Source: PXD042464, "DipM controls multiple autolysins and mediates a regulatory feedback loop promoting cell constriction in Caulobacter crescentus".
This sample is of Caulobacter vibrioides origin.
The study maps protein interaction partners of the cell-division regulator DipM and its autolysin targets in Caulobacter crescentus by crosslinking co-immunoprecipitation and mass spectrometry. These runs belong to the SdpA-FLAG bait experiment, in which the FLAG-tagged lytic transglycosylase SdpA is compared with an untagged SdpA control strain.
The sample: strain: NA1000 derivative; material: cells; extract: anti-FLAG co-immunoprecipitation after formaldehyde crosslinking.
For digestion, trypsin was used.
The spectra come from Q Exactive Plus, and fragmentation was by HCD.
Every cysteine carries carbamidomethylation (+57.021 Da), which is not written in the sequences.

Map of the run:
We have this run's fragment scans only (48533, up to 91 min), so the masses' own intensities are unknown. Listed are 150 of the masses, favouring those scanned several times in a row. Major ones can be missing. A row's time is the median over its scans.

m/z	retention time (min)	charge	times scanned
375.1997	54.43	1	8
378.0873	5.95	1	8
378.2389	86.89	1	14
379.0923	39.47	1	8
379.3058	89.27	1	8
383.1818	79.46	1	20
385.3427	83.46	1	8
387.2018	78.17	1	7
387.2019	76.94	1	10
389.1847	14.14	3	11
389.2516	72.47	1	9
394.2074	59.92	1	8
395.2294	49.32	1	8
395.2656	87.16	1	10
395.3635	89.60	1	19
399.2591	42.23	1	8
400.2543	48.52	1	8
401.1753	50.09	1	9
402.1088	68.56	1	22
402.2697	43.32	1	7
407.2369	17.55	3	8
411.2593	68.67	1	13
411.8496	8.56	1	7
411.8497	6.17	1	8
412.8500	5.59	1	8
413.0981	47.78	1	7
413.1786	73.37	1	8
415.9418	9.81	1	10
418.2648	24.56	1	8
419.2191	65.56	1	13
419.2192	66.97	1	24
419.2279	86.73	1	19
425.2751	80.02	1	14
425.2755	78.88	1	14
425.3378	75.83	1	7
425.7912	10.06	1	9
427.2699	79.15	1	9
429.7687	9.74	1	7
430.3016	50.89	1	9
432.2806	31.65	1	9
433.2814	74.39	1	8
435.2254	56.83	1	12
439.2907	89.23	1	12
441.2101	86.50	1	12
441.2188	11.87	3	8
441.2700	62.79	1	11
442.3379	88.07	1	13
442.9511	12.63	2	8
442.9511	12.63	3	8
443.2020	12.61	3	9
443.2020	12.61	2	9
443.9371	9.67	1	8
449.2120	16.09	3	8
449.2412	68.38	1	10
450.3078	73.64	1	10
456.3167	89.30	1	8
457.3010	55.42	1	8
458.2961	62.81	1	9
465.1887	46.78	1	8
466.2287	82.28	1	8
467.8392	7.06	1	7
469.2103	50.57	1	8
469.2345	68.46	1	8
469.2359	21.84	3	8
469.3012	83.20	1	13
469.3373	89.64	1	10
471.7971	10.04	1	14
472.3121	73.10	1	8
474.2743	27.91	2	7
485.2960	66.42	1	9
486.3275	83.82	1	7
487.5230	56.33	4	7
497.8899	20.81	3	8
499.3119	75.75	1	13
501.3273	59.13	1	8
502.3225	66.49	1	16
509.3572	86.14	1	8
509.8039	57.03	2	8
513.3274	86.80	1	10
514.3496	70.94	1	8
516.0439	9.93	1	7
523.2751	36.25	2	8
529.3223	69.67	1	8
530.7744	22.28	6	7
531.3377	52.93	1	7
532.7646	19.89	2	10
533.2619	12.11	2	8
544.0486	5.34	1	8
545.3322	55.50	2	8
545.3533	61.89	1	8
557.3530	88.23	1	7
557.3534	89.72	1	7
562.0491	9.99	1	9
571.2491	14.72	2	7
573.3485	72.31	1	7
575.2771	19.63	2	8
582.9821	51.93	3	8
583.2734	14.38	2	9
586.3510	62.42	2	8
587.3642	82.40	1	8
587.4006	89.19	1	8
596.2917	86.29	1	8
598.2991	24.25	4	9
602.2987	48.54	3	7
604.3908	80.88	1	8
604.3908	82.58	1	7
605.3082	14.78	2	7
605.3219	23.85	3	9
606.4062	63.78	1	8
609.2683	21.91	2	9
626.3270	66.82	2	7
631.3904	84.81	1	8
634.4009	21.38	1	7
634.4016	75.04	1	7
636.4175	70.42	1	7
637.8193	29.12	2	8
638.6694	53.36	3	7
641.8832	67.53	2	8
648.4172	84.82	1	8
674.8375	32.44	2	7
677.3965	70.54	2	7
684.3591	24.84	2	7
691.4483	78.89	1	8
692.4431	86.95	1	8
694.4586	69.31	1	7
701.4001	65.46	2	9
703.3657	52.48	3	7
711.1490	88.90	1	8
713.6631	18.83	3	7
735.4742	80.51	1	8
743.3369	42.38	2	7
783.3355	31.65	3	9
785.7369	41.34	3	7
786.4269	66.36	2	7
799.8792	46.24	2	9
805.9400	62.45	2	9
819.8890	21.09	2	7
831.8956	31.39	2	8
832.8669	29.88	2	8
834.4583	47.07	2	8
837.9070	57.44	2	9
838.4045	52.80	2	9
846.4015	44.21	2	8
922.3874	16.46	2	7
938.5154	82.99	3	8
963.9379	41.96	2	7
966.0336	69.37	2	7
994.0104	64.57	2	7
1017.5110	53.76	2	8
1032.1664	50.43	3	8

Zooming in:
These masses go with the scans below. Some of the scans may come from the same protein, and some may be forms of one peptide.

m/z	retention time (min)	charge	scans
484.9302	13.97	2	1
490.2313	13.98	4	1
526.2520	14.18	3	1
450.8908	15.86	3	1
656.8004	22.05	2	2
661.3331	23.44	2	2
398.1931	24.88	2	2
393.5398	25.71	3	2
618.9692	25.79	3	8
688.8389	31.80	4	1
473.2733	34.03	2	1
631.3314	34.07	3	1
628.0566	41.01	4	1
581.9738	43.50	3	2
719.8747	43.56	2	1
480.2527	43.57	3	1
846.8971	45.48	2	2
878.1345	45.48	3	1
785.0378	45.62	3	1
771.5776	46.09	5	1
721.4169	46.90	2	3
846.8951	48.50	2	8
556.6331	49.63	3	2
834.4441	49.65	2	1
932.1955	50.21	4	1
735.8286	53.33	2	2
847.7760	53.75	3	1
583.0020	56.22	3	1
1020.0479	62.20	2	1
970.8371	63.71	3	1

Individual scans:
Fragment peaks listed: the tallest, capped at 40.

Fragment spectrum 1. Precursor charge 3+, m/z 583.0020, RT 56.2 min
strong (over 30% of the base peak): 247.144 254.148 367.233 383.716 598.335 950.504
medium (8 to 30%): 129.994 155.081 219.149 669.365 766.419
Explained peaks: y6 = 598.335, y7 = 669.365, y8 = 766.419, y8^2 = 383.716, y10 = 950.504, b2 = 247.144, a2 = 219.149, int PG = 155.081, int PGV = 254.148, int PGVL = 367.233
Hits:
* VFAPGVLLPSPAGPTPAR: 0.90
Protein: Methyltransferase (CCNA_00554, A0A0H3C5R0)

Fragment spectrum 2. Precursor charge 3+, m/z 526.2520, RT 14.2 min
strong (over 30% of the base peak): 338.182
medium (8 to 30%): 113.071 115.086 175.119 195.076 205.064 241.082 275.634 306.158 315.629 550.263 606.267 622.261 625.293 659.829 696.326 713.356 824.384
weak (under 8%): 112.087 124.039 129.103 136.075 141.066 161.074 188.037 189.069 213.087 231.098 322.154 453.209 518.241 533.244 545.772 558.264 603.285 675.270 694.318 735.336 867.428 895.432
Explained peaks: y1 = 175.119, y2 = 338.182, y3 = 453.209, y4 = 550.263, y4^2 = 275.634, y6 = 735.336, y9^2 = 545.772, y10^2 = 603.285, y11^2 = 659.829, b5^2 = 322.154, b2-H2O = 241.082, b5-H2O = 625.293, b6-H2O = 696.326, b7-H2O = 824.384, b8-H2O = 895.432, a2 = 231.098, int PD = 213.087, Imm-R-NH3 = 112.087, Imm-Y = 136.075
Hits:
* EELDRAQANPDYR: 0.99
Protein: Conserved hypothetical cytosolic protein (CCNA_03401, A0A0H3CET9)

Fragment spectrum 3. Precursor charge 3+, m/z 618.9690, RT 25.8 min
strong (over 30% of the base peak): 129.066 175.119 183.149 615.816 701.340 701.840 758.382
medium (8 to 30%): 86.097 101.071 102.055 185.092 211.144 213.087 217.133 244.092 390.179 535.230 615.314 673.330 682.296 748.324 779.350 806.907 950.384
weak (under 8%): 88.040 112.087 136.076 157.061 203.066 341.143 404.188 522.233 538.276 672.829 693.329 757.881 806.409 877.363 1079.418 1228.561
Explained peaks: y1 = 175.119, y10^2 = 615.314, y11^2 = 672.829, y12^2 = 701.340, y13^2 = 757.881, y14^2 = 806.409, b2 = 129.066, b3 = 244.092, b4 = 341.143, a2 = 101.071, Imm-L/I = 86.097, Imm-D = 88.040, Imm-E = 102.055, Imm-R-NH3 = 112.087
Hits:
* GADPIGN[Deamidated]GQLNREELDR: 0.85
* something unlisted: 0.15
Protein: Conserved hypothetical cytosolic protein (CCNA_03401, A0A0H3CET9)

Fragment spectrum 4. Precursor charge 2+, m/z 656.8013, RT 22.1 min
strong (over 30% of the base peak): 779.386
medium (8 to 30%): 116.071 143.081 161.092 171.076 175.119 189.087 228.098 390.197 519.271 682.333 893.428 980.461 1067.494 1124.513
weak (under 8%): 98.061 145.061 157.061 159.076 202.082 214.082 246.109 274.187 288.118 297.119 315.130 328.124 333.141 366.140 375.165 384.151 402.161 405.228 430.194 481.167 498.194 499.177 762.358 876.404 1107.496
Explained peaks: y1 = 175.119, y2 = 274.187, y3 = 405.228, y4 = 519.271, y5 = 682.333, y6 = 779.386, y6^2 = 390.197, y7 = 893.428, y8 = 980.461, y9 = 1067.494, y10 = 1124.513, b2 = 189.087, b3 = 246.109, b4 = 333.141, y6-NH3 = 762.358, y7-NH3 = 876.404, y10-NH3 = 1107.496, b2-H2O = 171.076, b3-H2O = 228.098, b4-H2O = 315.130, b5-H2O = 402.161, a2 = 161.092, int GS = 145.061, int TG = 159.076, int SN = 202.082, int NPY = 375.165
Hits:
* STGSSNPYNMVR: 0.99
Protein: Small ribosomal subunit protein uS5 (rpsE, B8H4F1)

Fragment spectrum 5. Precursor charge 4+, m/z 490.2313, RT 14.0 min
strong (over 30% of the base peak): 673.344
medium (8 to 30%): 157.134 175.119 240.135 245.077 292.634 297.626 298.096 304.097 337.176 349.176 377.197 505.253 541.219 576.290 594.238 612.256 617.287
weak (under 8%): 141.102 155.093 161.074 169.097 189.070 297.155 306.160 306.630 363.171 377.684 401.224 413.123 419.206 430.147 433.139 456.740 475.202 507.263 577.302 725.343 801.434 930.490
Explained peaks: y1 = 175.119, y2 = 306.160, y3 = 377.197, y4 = 505.253, y5 = 576.290, y6 = 673.344, y6^2 = 337.176, y7 = 801.434, y7^2 = 401.224, y8 = 930.490, y9^3 = 349.176, y11^2 = 617.287, b2 = 298.096, b3 = 413.123, b4 = 541.219, b5 = 612.256, b5^2 = 306.630, b6 = 725.343, b6^2 = 363.171, y8-H2O^2 = 456.740, b5-H2O = 594.238, b5-H2O^2 = 297.626, int PA-CO = 141.102, int GM-CO = 161.074, int PA = 169.097, int GM = 189.070, int DE = 245.077, int PAQ = 297.155, int GMD = 304.097, int GMDE = 433.139
Hits:
* HCDKAIGMDEKPAQAMR: 0.99
Protein: Phosphate acyltransferase (plsX, Q9A8I5)

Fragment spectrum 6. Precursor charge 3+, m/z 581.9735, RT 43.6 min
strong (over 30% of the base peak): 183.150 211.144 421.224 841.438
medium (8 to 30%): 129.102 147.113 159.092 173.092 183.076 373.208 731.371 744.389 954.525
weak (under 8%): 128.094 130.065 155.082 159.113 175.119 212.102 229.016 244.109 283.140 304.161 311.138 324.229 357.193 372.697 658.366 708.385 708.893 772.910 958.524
Explained peaks: none made
Hits: not identified

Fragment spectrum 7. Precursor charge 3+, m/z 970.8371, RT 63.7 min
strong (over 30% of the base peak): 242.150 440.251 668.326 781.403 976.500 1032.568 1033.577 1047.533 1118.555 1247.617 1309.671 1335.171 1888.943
Explained peaks: y8 = 976.500, y9 = 1047.533, y10 = 1118.555, y11 = 1247.617, y18 = 1888.943, y26^2 = 1335.171, b2 = 242.150
Hits:
* IQPAEGLEAIGATDLAIEAATENEEVKK: 0.60
* something unlisted: 0.40
Protein: 3-hydroxybutyryl-CoA dehydrogenase (CCNA_00752, A0A0H3C7Q1), if the peptide is right

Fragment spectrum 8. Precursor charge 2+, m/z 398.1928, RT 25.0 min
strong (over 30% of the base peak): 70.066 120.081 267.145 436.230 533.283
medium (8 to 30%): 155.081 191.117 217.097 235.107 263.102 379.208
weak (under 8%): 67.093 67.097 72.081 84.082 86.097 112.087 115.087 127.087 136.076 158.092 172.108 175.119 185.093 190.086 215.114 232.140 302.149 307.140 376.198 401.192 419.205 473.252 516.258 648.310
Explained peaks: y1 = 175.119, y2 = 232.140, y3 = 379.208, y4 = 436.230, y5 = 533.283, y5^2 = 267.145, y6 = 648.310, b2 = 263.102, y1-NH3 = 158.092, y2-NH3 = 215.114, y4-NH3 = 419.205, y5-NH3 = 516.258, a2 = 235.107, int PG-CO = 127.087, int PG = 155.081, int PGF = 302.149, Imm-P = 70.066, Imm-R-NH3 = 112.087, Imm-F = 120.081
Hits:
* FDPGFGR: 0.99
Protein: 2-dehydro-3-deoxygluconokinase (CCNA_01563, A0A0H3C7R2)

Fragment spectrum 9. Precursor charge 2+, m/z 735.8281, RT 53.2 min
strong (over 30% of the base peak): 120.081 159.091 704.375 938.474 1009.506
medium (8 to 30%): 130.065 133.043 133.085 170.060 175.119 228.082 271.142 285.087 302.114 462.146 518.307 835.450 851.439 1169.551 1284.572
Explained peaks: y1 = 175.119, y4 = 518.307, y6 = 704.375, y7 = 851.439, y8 = 938.474, y9 = 1009.506, y10 = 1169.551, y11 = 1284.572, b2 = 302.114, b3 = 462.146, Imm-F = 120.081, Imm-C(cam) = 133.043, Imm-W = 159.091
Hits:
* WDCASFGEVMLR: 0.99
Protein: 2-dehydro-3-deoxygluconokinase (CCNA_01563, A0A0H3C7R2)

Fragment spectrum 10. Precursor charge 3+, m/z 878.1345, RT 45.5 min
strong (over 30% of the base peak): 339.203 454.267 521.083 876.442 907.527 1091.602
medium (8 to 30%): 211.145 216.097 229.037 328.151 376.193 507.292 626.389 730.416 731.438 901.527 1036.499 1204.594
Explained peaks: none made
Hits: no confident match

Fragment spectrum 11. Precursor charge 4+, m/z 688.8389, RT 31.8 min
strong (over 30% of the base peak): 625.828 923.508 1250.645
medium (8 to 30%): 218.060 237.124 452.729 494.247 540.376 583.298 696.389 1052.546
Explained peaks: y5 = 583.298, y6 = 696.389, y9 = 923.508, y10 = 1052.546, y12 = 1250.645, y12^2 = 625.828, b9-H2O^2 = 452.729, a2 = 237.124, int GC = 218.060
Hits:
* TYKGSGVQTTVGCYPTEGGLIEAHAR: 0.60
* something unlisted: 0.40
Protein: Ferrochelatase (hemH, B8GW40), if the peptide is right

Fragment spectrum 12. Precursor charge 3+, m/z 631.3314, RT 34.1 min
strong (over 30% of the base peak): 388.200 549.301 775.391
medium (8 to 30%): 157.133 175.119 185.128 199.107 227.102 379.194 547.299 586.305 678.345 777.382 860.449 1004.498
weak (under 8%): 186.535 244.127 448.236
Explained peaks: y1 = 175.119, y5 = 549.301, y6 = 678.345, y7 = 775.391, y7^2 = 388.200, b7 = 777.382, b10 = 1004.498, y7-H2O^2 = 379.194, int AI-CO = 157.133, int AI = 185.128, int PE-CO = 199.107, int PE = 227.102
Hits:
* LKAYDDAIGGLPETTATR: 0.90
Protein: Ubiquinol-cytochrome C reductase chaperone (CCNA_01429, A0A0H3C9C4)

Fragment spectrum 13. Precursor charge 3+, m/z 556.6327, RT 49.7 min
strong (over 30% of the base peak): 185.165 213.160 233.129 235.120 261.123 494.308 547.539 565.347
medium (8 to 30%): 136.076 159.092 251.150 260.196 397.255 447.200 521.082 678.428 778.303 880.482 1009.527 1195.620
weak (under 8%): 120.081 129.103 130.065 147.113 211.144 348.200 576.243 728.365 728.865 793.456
Explained peaks: y1 = 147.113, y2 = 260.196, y3 = 397.255, y4 = 494.308, y5 = 565.347, y6 = 678.428, y7 = 793.456, y8 = 880.482, y9 = 1009.527, y10 = 1195.620, y12^2 = 728.365, b2 = 213.160, y1-H2O = 129.103, a2 = 185.165, int LP = 211.144, int PY-CO = 233.129, int PH = 235.120, int HL = 251.150, int PY = 261.123, int PHL = 348.200, int PYW = 447.200, int PYWE = 576.243, int PYWESD = 778.303, Imm-Y = 136.076, Imm-W = 159.092, y12^2 13C = 728.865
Hits:
* VLPYWESDIAPHLK: 0.99
Protein: 2,3-bisphosphoglycerate-dependent phosphoglycerate mutase (gpmA, B8GYN6)

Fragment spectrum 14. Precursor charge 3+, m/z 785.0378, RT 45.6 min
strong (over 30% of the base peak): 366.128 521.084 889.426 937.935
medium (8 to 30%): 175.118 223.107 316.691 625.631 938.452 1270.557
Explained peaks: y1 = 175.118, y11 = 1270.557, y16^2 = 889.426, y17^2 = 937.935, b3 = 366.128, a2 = 223.107
Hits:
* SYDIPPPELAPGGEYDFSKDR: 0.90
Protein: 2,3-bisphosphoglycerate-dependent phosphoglycerate mutase (gpmA, B8GYN6)

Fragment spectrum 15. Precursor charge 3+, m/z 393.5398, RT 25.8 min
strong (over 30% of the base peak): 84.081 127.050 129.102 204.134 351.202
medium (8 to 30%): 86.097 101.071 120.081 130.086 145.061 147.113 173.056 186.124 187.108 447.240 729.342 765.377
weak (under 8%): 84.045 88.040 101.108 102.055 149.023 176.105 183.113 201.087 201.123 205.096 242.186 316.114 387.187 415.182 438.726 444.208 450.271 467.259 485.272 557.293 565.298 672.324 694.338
Explained peaks: y1 = 147.113, y2 = 204.134, y3 = 351.202, y3^2 = 176.105, y4 = 450.271, y5 = 565.298, y6 = 694.338, y7 = 765.377, y8^2 = 447.240, b2 = 173.056, b5 = 485.272, b7 = 729.342, y1-H2O = 129.102, y1-NH3 = 130.086, y2-H2O = 186.124, y2-NH3 = 187.108, y8-NH3^2 = 438.726, b5-H2O = 467.259, a2 = 145.061, int AE = 201.087, int FG = 205.096, int LK = 242.186, int AED = 316.114, int AEDV = 415.182, int KAED = 444.208, Imm-E-H2O = 84.045, Imm-K-NH3 = 84.081, Imm-L/I = 86.097, Imm-D = 88.040, Imm-K = 101.108, Imm-E = 102.055, Imm-F = 120.081
Hits:
* GDLKAEDVFGK: 0.99
Protein: Conserved hypothetical cytosolic protein (CCNA_03401, A0A0H3CET9)

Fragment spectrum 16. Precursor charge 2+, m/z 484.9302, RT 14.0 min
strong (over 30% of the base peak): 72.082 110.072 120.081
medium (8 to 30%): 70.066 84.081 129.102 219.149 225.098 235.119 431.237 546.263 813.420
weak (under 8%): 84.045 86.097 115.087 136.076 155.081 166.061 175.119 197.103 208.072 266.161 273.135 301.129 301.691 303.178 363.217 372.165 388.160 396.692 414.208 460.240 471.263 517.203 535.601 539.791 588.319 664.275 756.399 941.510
Explained peaks: none made
Hits: unidentified
A peptide near this m/z would explain some peaks: VFSHYEPHKGPIDQQR [z=4] - y1 = 175.119, y2 = 303.178, y3 = 431.237, y4 = 546.263, y6 = 756.399, y7 = 813.420, y8 = 941.510

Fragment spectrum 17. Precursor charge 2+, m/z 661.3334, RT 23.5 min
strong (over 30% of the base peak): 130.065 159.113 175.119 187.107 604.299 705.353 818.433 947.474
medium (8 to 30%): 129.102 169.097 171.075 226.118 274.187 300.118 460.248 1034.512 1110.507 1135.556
Explained peaks: y1 = 175.119, y2 = 274.187, y4 = 460.248, y6 = 604.299, y7 = 705.353, y8 = 818.433, y9 = 947.474, y10 = 1034.512, y11 = 1135.556, b2 = 187.107, b2-H2O = 169.097, a2 = 159.113
Hits:
* SVTSEITGSGEVR: 0.99
Protein: Pectin lyase-related protein (CCNA_03521, A0A0H3CDA9)

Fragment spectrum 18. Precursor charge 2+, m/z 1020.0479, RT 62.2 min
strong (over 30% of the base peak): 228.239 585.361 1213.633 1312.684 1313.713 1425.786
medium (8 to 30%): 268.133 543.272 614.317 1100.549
Explained peaks: y5 = 585.361, y10 = 1100.549, y11 = 1213.633, y13 = 1425.786, b7 = 614.317
Hits:
* ALGSADVLVLDGDVEPEVLK: 0.90
Protein: precorrin-2 dehydrogenase (CCNA_00024, A0A0H3C2J6)

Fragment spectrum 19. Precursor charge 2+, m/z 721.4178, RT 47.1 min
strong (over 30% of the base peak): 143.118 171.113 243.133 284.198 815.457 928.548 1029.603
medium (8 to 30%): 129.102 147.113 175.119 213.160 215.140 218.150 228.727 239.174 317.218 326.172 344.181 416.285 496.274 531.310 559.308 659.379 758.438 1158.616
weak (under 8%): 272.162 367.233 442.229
Explained peaks: y1 = 147.113, y2 = 218.150, y3 = 317.218, y4 = 416.285, y5 = 531.310, y6 = 659.379, y7 = 758.438, y8 = 815.457, y9 = 928.548, y10 = 1029.603, y11 = 1158.616, b2 = 171.113, b3 = 284.198, y1-H2O = 129.102, b5-H2O = 496.274, a2 = 143.118, int VL = 213.160, int TL = 215.140, int LE = 243.133, int TLG = 272.162, int LET-H2O = 326.172, int LET = 344.181, int VQDV = 442.229
Hits:
* AVLETLGVQDVVAK: 0.99
Protein: Small ribosomal subunit protein uS5 (rpsE, B8H4F1)

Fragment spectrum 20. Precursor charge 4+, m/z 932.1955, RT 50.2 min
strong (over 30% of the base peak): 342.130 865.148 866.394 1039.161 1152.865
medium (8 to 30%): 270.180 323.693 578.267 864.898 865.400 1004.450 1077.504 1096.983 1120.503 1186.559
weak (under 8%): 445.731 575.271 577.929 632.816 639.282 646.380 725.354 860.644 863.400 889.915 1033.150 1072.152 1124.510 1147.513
Explained peaks: y5 = 646.380, y5^2 = 323.693, y7^2 = 445.731, y10^2 = 639.282, y14^2 = 866.394, y14^3 = 577.929, y16^2 = 1004.450, y18^2 = 1096.983, y27^3 = 1039.161, y28^3 = 1077.504, y29^3 = 1120.503, y30^3 = 1152.865, y30^4 = 864.898, b3 = 270.180, int PED = 342.130, y30^4 13C = 865.148, y30^4 13C2 = 865.400
Hits:
* GIVPEDPTLRPASEAGQFEPEVEEEEEDFRAPR: 0.90
Protein: Conserved hypothetical cytosolic protein (CCNA_03401, A0A0H3CET9)

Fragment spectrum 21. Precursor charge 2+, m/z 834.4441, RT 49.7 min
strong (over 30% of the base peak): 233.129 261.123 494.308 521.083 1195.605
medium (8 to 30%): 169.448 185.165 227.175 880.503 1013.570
Explained peaks: y4 = 494.308, y8 = 880.503, y10 = 1195.605, a2 = 185.165
Hits:
* VLPYWESDIAPHLK: 0.60
* something unlisted: 0.40
Protein: 2,3-bisphosphoglycerate-dependent phosphoglycerate mutase (gpmA, B8GYN6), if the peptide is right

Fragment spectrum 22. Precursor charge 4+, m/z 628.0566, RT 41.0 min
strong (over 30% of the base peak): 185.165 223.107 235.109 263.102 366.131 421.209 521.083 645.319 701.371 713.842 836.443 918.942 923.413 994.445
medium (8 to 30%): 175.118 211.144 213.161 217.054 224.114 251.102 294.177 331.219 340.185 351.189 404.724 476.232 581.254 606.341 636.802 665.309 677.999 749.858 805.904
Explained peaks: y1 = 175.118, y2 = 331.219, y6^2 = 404.724, y10^2 = 636.802, y11^2 = 665.309, y12^2 = 713.842, y12^3 = 476.232, y14^2 = 805.904, y16^2 = 918.942, y17^3 = 645.319, b2 = 251.102, b3 = 366.131, a2 = 223.107, int IP = 211.144, int FS = 235.109, int DF = 263.102, int PEL = 340.185, int PPPE = 421.209
Hits:
* SYDIPPPELAPGGEYDFSKDRR: 0.99
Protein: 2,3-bisphosphoglycerate-dependent phosphoglycerate mutase (gpmA, B8GYN6)

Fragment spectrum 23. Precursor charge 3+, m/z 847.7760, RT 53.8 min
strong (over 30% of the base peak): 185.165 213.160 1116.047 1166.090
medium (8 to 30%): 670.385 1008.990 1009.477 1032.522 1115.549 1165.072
Explained peaks: y6 = 670.385, y17^2 = 1008.990, y19^2 = 1115.549, y20^2 = 1165.072, b2 = 213.160, a2 = 185.165, y19^2 13C = 1116.047
Hits:
* VLVNVVDRPELCDFNTPAVIDR: 0.60
* something unlisted: 0.40
Protein: precorrin-2 dehydrogenase (CCNA_00024, A0A0H3C2J6), if the peptide is right

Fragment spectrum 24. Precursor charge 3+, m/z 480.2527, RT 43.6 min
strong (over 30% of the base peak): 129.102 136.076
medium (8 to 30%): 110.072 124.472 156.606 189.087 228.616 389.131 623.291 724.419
Explained peaks: y6 = 724.419, b4 = 389.131, y1-H2O = 129.102, a2 = 189.087, Imm-Y = 136.076
Hits:
* SEGDAAALTTYVIK: 0.60
* something unlisted: 0.40
Protein: Ubiquinol-cytochrome C reductase chaperone (CCNA_01429, A0A0H3C9C4), if the peptide is right

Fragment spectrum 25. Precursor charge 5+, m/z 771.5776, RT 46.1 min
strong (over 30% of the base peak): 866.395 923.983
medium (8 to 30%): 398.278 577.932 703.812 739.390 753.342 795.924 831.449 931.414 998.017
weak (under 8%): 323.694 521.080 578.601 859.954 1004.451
Compared with scan 20, this peptide measures about 128.10 Da heavier. The peaks in common include that scan's y5^2, y14^2, y14^3 and y16^2. Shifted by that mass: scan 20's b3 to 398.278 (b4 here).
Explained peaks: y5^2 = 323.694, y11^2 = 703.812, y12^2 = 753.342, y14^2 = 866.395, y14^3 = 577.932, y16^2 = 1004.451, b4 = 398.278, b7 = 739.390, b15^2 = 795.924, b16^2 = 831.449, b17^2 = 859.954, b18^2 = 923.983
Hits:
* KGIVPEDPTLRPASEAGQFEPEVEEEEEDFRAPR: 0.90
Protein: Conserved hypothetical cytosolic protein (CCNA_03401, A0A0H3CET9)

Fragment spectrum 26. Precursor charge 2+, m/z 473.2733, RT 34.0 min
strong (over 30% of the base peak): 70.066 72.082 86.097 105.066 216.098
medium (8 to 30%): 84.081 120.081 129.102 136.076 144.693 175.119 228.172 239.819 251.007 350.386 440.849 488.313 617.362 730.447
Explained peaks: y1 = 175.119, y4 = 488.313, y5 = 617.362, y6 = 730.447, b2 = 216.098, Imm-L/I = 86.097
Hits:
* SQLESLIR: 0.99
Protein: Methyltransferase (CCNA_00554, A0A0H3C5R0)

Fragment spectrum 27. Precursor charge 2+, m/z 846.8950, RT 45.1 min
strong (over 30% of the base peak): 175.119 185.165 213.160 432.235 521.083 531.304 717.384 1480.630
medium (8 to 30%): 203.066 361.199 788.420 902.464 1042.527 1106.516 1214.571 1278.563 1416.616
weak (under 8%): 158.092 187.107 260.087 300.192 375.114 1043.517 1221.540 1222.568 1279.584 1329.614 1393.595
Explained peaks: y1 = 175.119, y2 = 361.199, y3 = 432.235, y4 = 531.304, y5 = 717.384, y6 = 788.420, y7 = 902.464, y9 = 1106.516, b2 = 213.160, b3 = 300.192, y1-NH3 = 158.092, y9-CH4SO = 1042.527, a2 = 185.165, int VS = 187.107, int SD = 203.066, int SDG = 260.087
Hits:
* IVSDGNGM[Oxidation]NAWVAWR as its M+1 isotope: 0.90
Protein: Lysozyme C (LYZ, P00698, Gallus gallus), a common contaminant

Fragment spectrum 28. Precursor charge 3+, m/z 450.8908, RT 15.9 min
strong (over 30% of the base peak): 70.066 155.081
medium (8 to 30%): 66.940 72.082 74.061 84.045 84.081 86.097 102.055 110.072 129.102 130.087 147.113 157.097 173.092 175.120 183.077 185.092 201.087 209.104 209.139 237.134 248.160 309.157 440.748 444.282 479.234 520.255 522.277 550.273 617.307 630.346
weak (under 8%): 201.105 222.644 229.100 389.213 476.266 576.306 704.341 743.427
Explained peaks: y1 = 175.120, y3 = 389.213, y4 = 520.255, y5 = 617.307, y5^2 = 309.157, y6 = 704.341, b2 = 237.134, b6 = 479.234, b7 = 550.273, a2 = 209.139, a7 = 522.277, int VG-CO = 129.102, int VG = 157.097, int PS = 185.092, int PM-CO = 201.105, int PM = 229.100, Imm-P = 70.066, Imm-V = 72.082, Imm-H = 110.072
Hits:
* HVGAGGAPSPMVDR: 0.99
Protein: Pectin lyase-related protein (CCNA_03521, A0A0H3CDA9)

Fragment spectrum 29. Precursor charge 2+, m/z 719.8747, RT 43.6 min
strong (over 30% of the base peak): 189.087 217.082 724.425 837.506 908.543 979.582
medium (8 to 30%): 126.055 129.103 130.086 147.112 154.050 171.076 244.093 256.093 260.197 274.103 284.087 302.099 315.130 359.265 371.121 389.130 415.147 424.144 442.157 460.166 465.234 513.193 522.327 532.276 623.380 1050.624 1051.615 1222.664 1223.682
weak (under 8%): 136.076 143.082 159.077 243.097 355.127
Explained peaks: y1 = 147.112, y2 = 260.197, y3 = 359.265, y4 = 522.327, y5 = 623.380, y6 = 724.425, y7 = 837.506, y8 = 908.543, y9 = 979.582, y10 = 1050.624, y12 = 1222.664, b2 = 217.082, b3 = 274.103, b4 = 389.130, b5 = 460.166, y1-H2O = 129.103, y1-NH3 = 130.086, b3-H2O = 256.093, b4-H2O = 371.121, b5-H2O = 442.157, b6-H2O = 513.193, a2 = 189.087, int AA = 143.082, int GDA = 244.093, int EGD-H2O = 284.087, int EGD = 302.099, int GDAA = 315.130, int TTYV = 465.234, Imm-Y = 136.076
Hits:
* SEGDAAALTTYVIK: 0.99
Protein: Ubiquinol-cytochrome C reductase chaperone (CCNA_01429, A0A0H3C9C4)

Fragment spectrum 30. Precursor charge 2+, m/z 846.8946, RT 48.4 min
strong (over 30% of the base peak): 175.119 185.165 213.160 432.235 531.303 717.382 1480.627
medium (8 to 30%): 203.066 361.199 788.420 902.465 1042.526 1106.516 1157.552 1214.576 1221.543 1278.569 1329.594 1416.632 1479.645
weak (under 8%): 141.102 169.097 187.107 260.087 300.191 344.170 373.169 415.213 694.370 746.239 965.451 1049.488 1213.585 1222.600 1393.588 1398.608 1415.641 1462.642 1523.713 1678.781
Explained peaks: none made
Hits: unassigned

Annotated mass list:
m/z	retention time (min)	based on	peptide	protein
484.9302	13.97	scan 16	unlabelled	-
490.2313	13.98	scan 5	HCDKAIGMDEKPAQAMR	plsX
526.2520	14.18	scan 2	EELDRAQANPDYR	Conserved hypothetical cytosolic protein (A0A0H3CET9)
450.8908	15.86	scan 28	HVGAGGAPSPMVDR	Pectin lyase-related protein (A0A0H3CDA9)
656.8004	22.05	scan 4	STGSSNPYNMVR	rpsE
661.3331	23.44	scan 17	SVTSEITGSGEVR	Pectin lyase-related protein (A0A0H3CDA9)
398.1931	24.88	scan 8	FDPGFGR	2-dehydro-3-deoxygluconokinase (A0A0H3C7R2)
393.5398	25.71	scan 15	GDLKAEDVFGK	Conserved hypothetical cytosolic protein (A0A0H3CET9)
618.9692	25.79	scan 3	GADPIGN[Deamidated]GQLNREELDR	Conserved hypothetical cytosolic protein (A0A0H3CET9)
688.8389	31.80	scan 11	TYKGSGVQTTVGCYPTEGGLIEAHAR (uncertain)	hemH, if the peptide is right
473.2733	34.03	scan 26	SQLESLIR	Methyltransferase (A0A0H3C5R0)
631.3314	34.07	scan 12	LKAYDDAIGGLPETTATR	Ubiquinol-cytochrome C reductase chaperone (A0A0H3C9C4)
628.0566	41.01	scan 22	SYDIPPPELAPGGEYDFSKDRR	gpmA
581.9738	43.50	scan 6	unlabelled	-
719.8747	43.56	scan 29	SEGDAAALTTYVIK	Ubiquinol-cytochrome C reductase chaperone (A0A0H3C9C4)
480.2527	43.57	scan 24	SEGDAAALTTYVIK (uncertain)	Ubiquinol-cytochrome C reductase chaperone (A0A0H3C9C4), if the peptide is right
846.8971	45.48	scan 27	IVSDGNGM[Oxidation]NAWVAWR as its M+1 isotope	LYZ of Gallus gallus, a contaminant
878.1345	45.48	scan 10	unlabelled	-
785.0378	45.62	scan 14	SYDIPPPELAPGGEYDFSKDR	gpmA
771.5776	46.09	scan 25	KGIVPEDPTLRPASEAGQFEPEVEEEEEDFRAPR	Conserved hypothetical cytosolic protein (A0A0H3CET9)
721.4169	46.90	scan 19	AVLETLGVQDVVAK	rpsE
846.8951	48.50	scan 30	unlabelled	-
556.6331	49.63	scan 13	VLPYWESDIAPHLK	gpmA
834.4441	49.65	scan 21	VLPYWESDIAPHLK (uncertain)	gpmA, if the peptide is right
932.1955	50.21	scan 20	GIVPEDPTLRPASEAGQFEPEVEEEEEDFRAPR	Conserved hypothetical cytosolic protein (A0A0H3CET9)
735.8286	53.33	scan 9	WDCASFGEVMLR	2-dehydro-3-deoxygluconokinase (A0A0H3C7R2)
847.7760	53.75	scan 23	VLVNVVDRPELCDFNTPAVIDR (uncertain)	precorrin-2 dehydrogenase (A0A0H3C2J6), if the peptide is right
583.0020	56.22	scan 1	VFAPGVLLPSPAGPTPAR	Methyltransferase (A0A0H3C5R0)
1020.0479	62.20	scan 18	ALGSADVLVLDGDVEPEVLK	precorrin-2 dehydrogenase (A0A0H3C2J6)
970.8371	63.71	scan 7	IQPAEGLEAIGATDLAIEAATENEEVKK (uncertain)	3-hydroxybutyryl-CoA dehydrogenase (A0A0H3C7Q1), if the peptide is right

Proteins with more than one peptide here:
- Scans 1 and 26: 2 peptides of Methyltransferase (CCNA_00554, A0A0H3C5R0). These scans cover residues 156-163 and 228-245 of its 268 residues.
- Scans 2, 3, 15, 20 and 25: 5 peptides of Conserved hypothetical cytosolic protein (CCNA_03401, A0A0H3CET9). These scans cover residues 50-74 and 182-226 of its 237 residues.
- Scans 4 and 19: 2 peptides of Small ribosomal subunit protein uS5 (rpsE, B8H4F1). These scans cover residues 134-159 of its 201 residues.
- Scans 8 and 9: 2 peptides of 2-dehydro-3-deoxygluconokinase (CCNA_01563, A0A0H3C7R2). These scans cover residues 16-34 of its 368 residues.
- Scans 12 and 29: 2 peptides of Ubiquinol-cytochrome C reductase chaperone (CCNA_01429, A0A0H3C9C4). These scans cover residues 111-128 and 140-153 of its 176 residues. Scan 24 may belong here too.
- Scans 13, 14 and 22: 3 peptides of 2,3-bisphosphoglycerate-dependent phosphoglycerate mutase (gpmA, B8GYN6). These scans cover residues 116-137 and 156-169 of its 237 residues. Scan 21 may belong here too.
- Scans 17 and 28: 2 peptides of Pectin lyase-related protein (CCNA_03521, A0A0H3CDA9). These scans cover residues 69-82 and 263-275 of its 278 residues.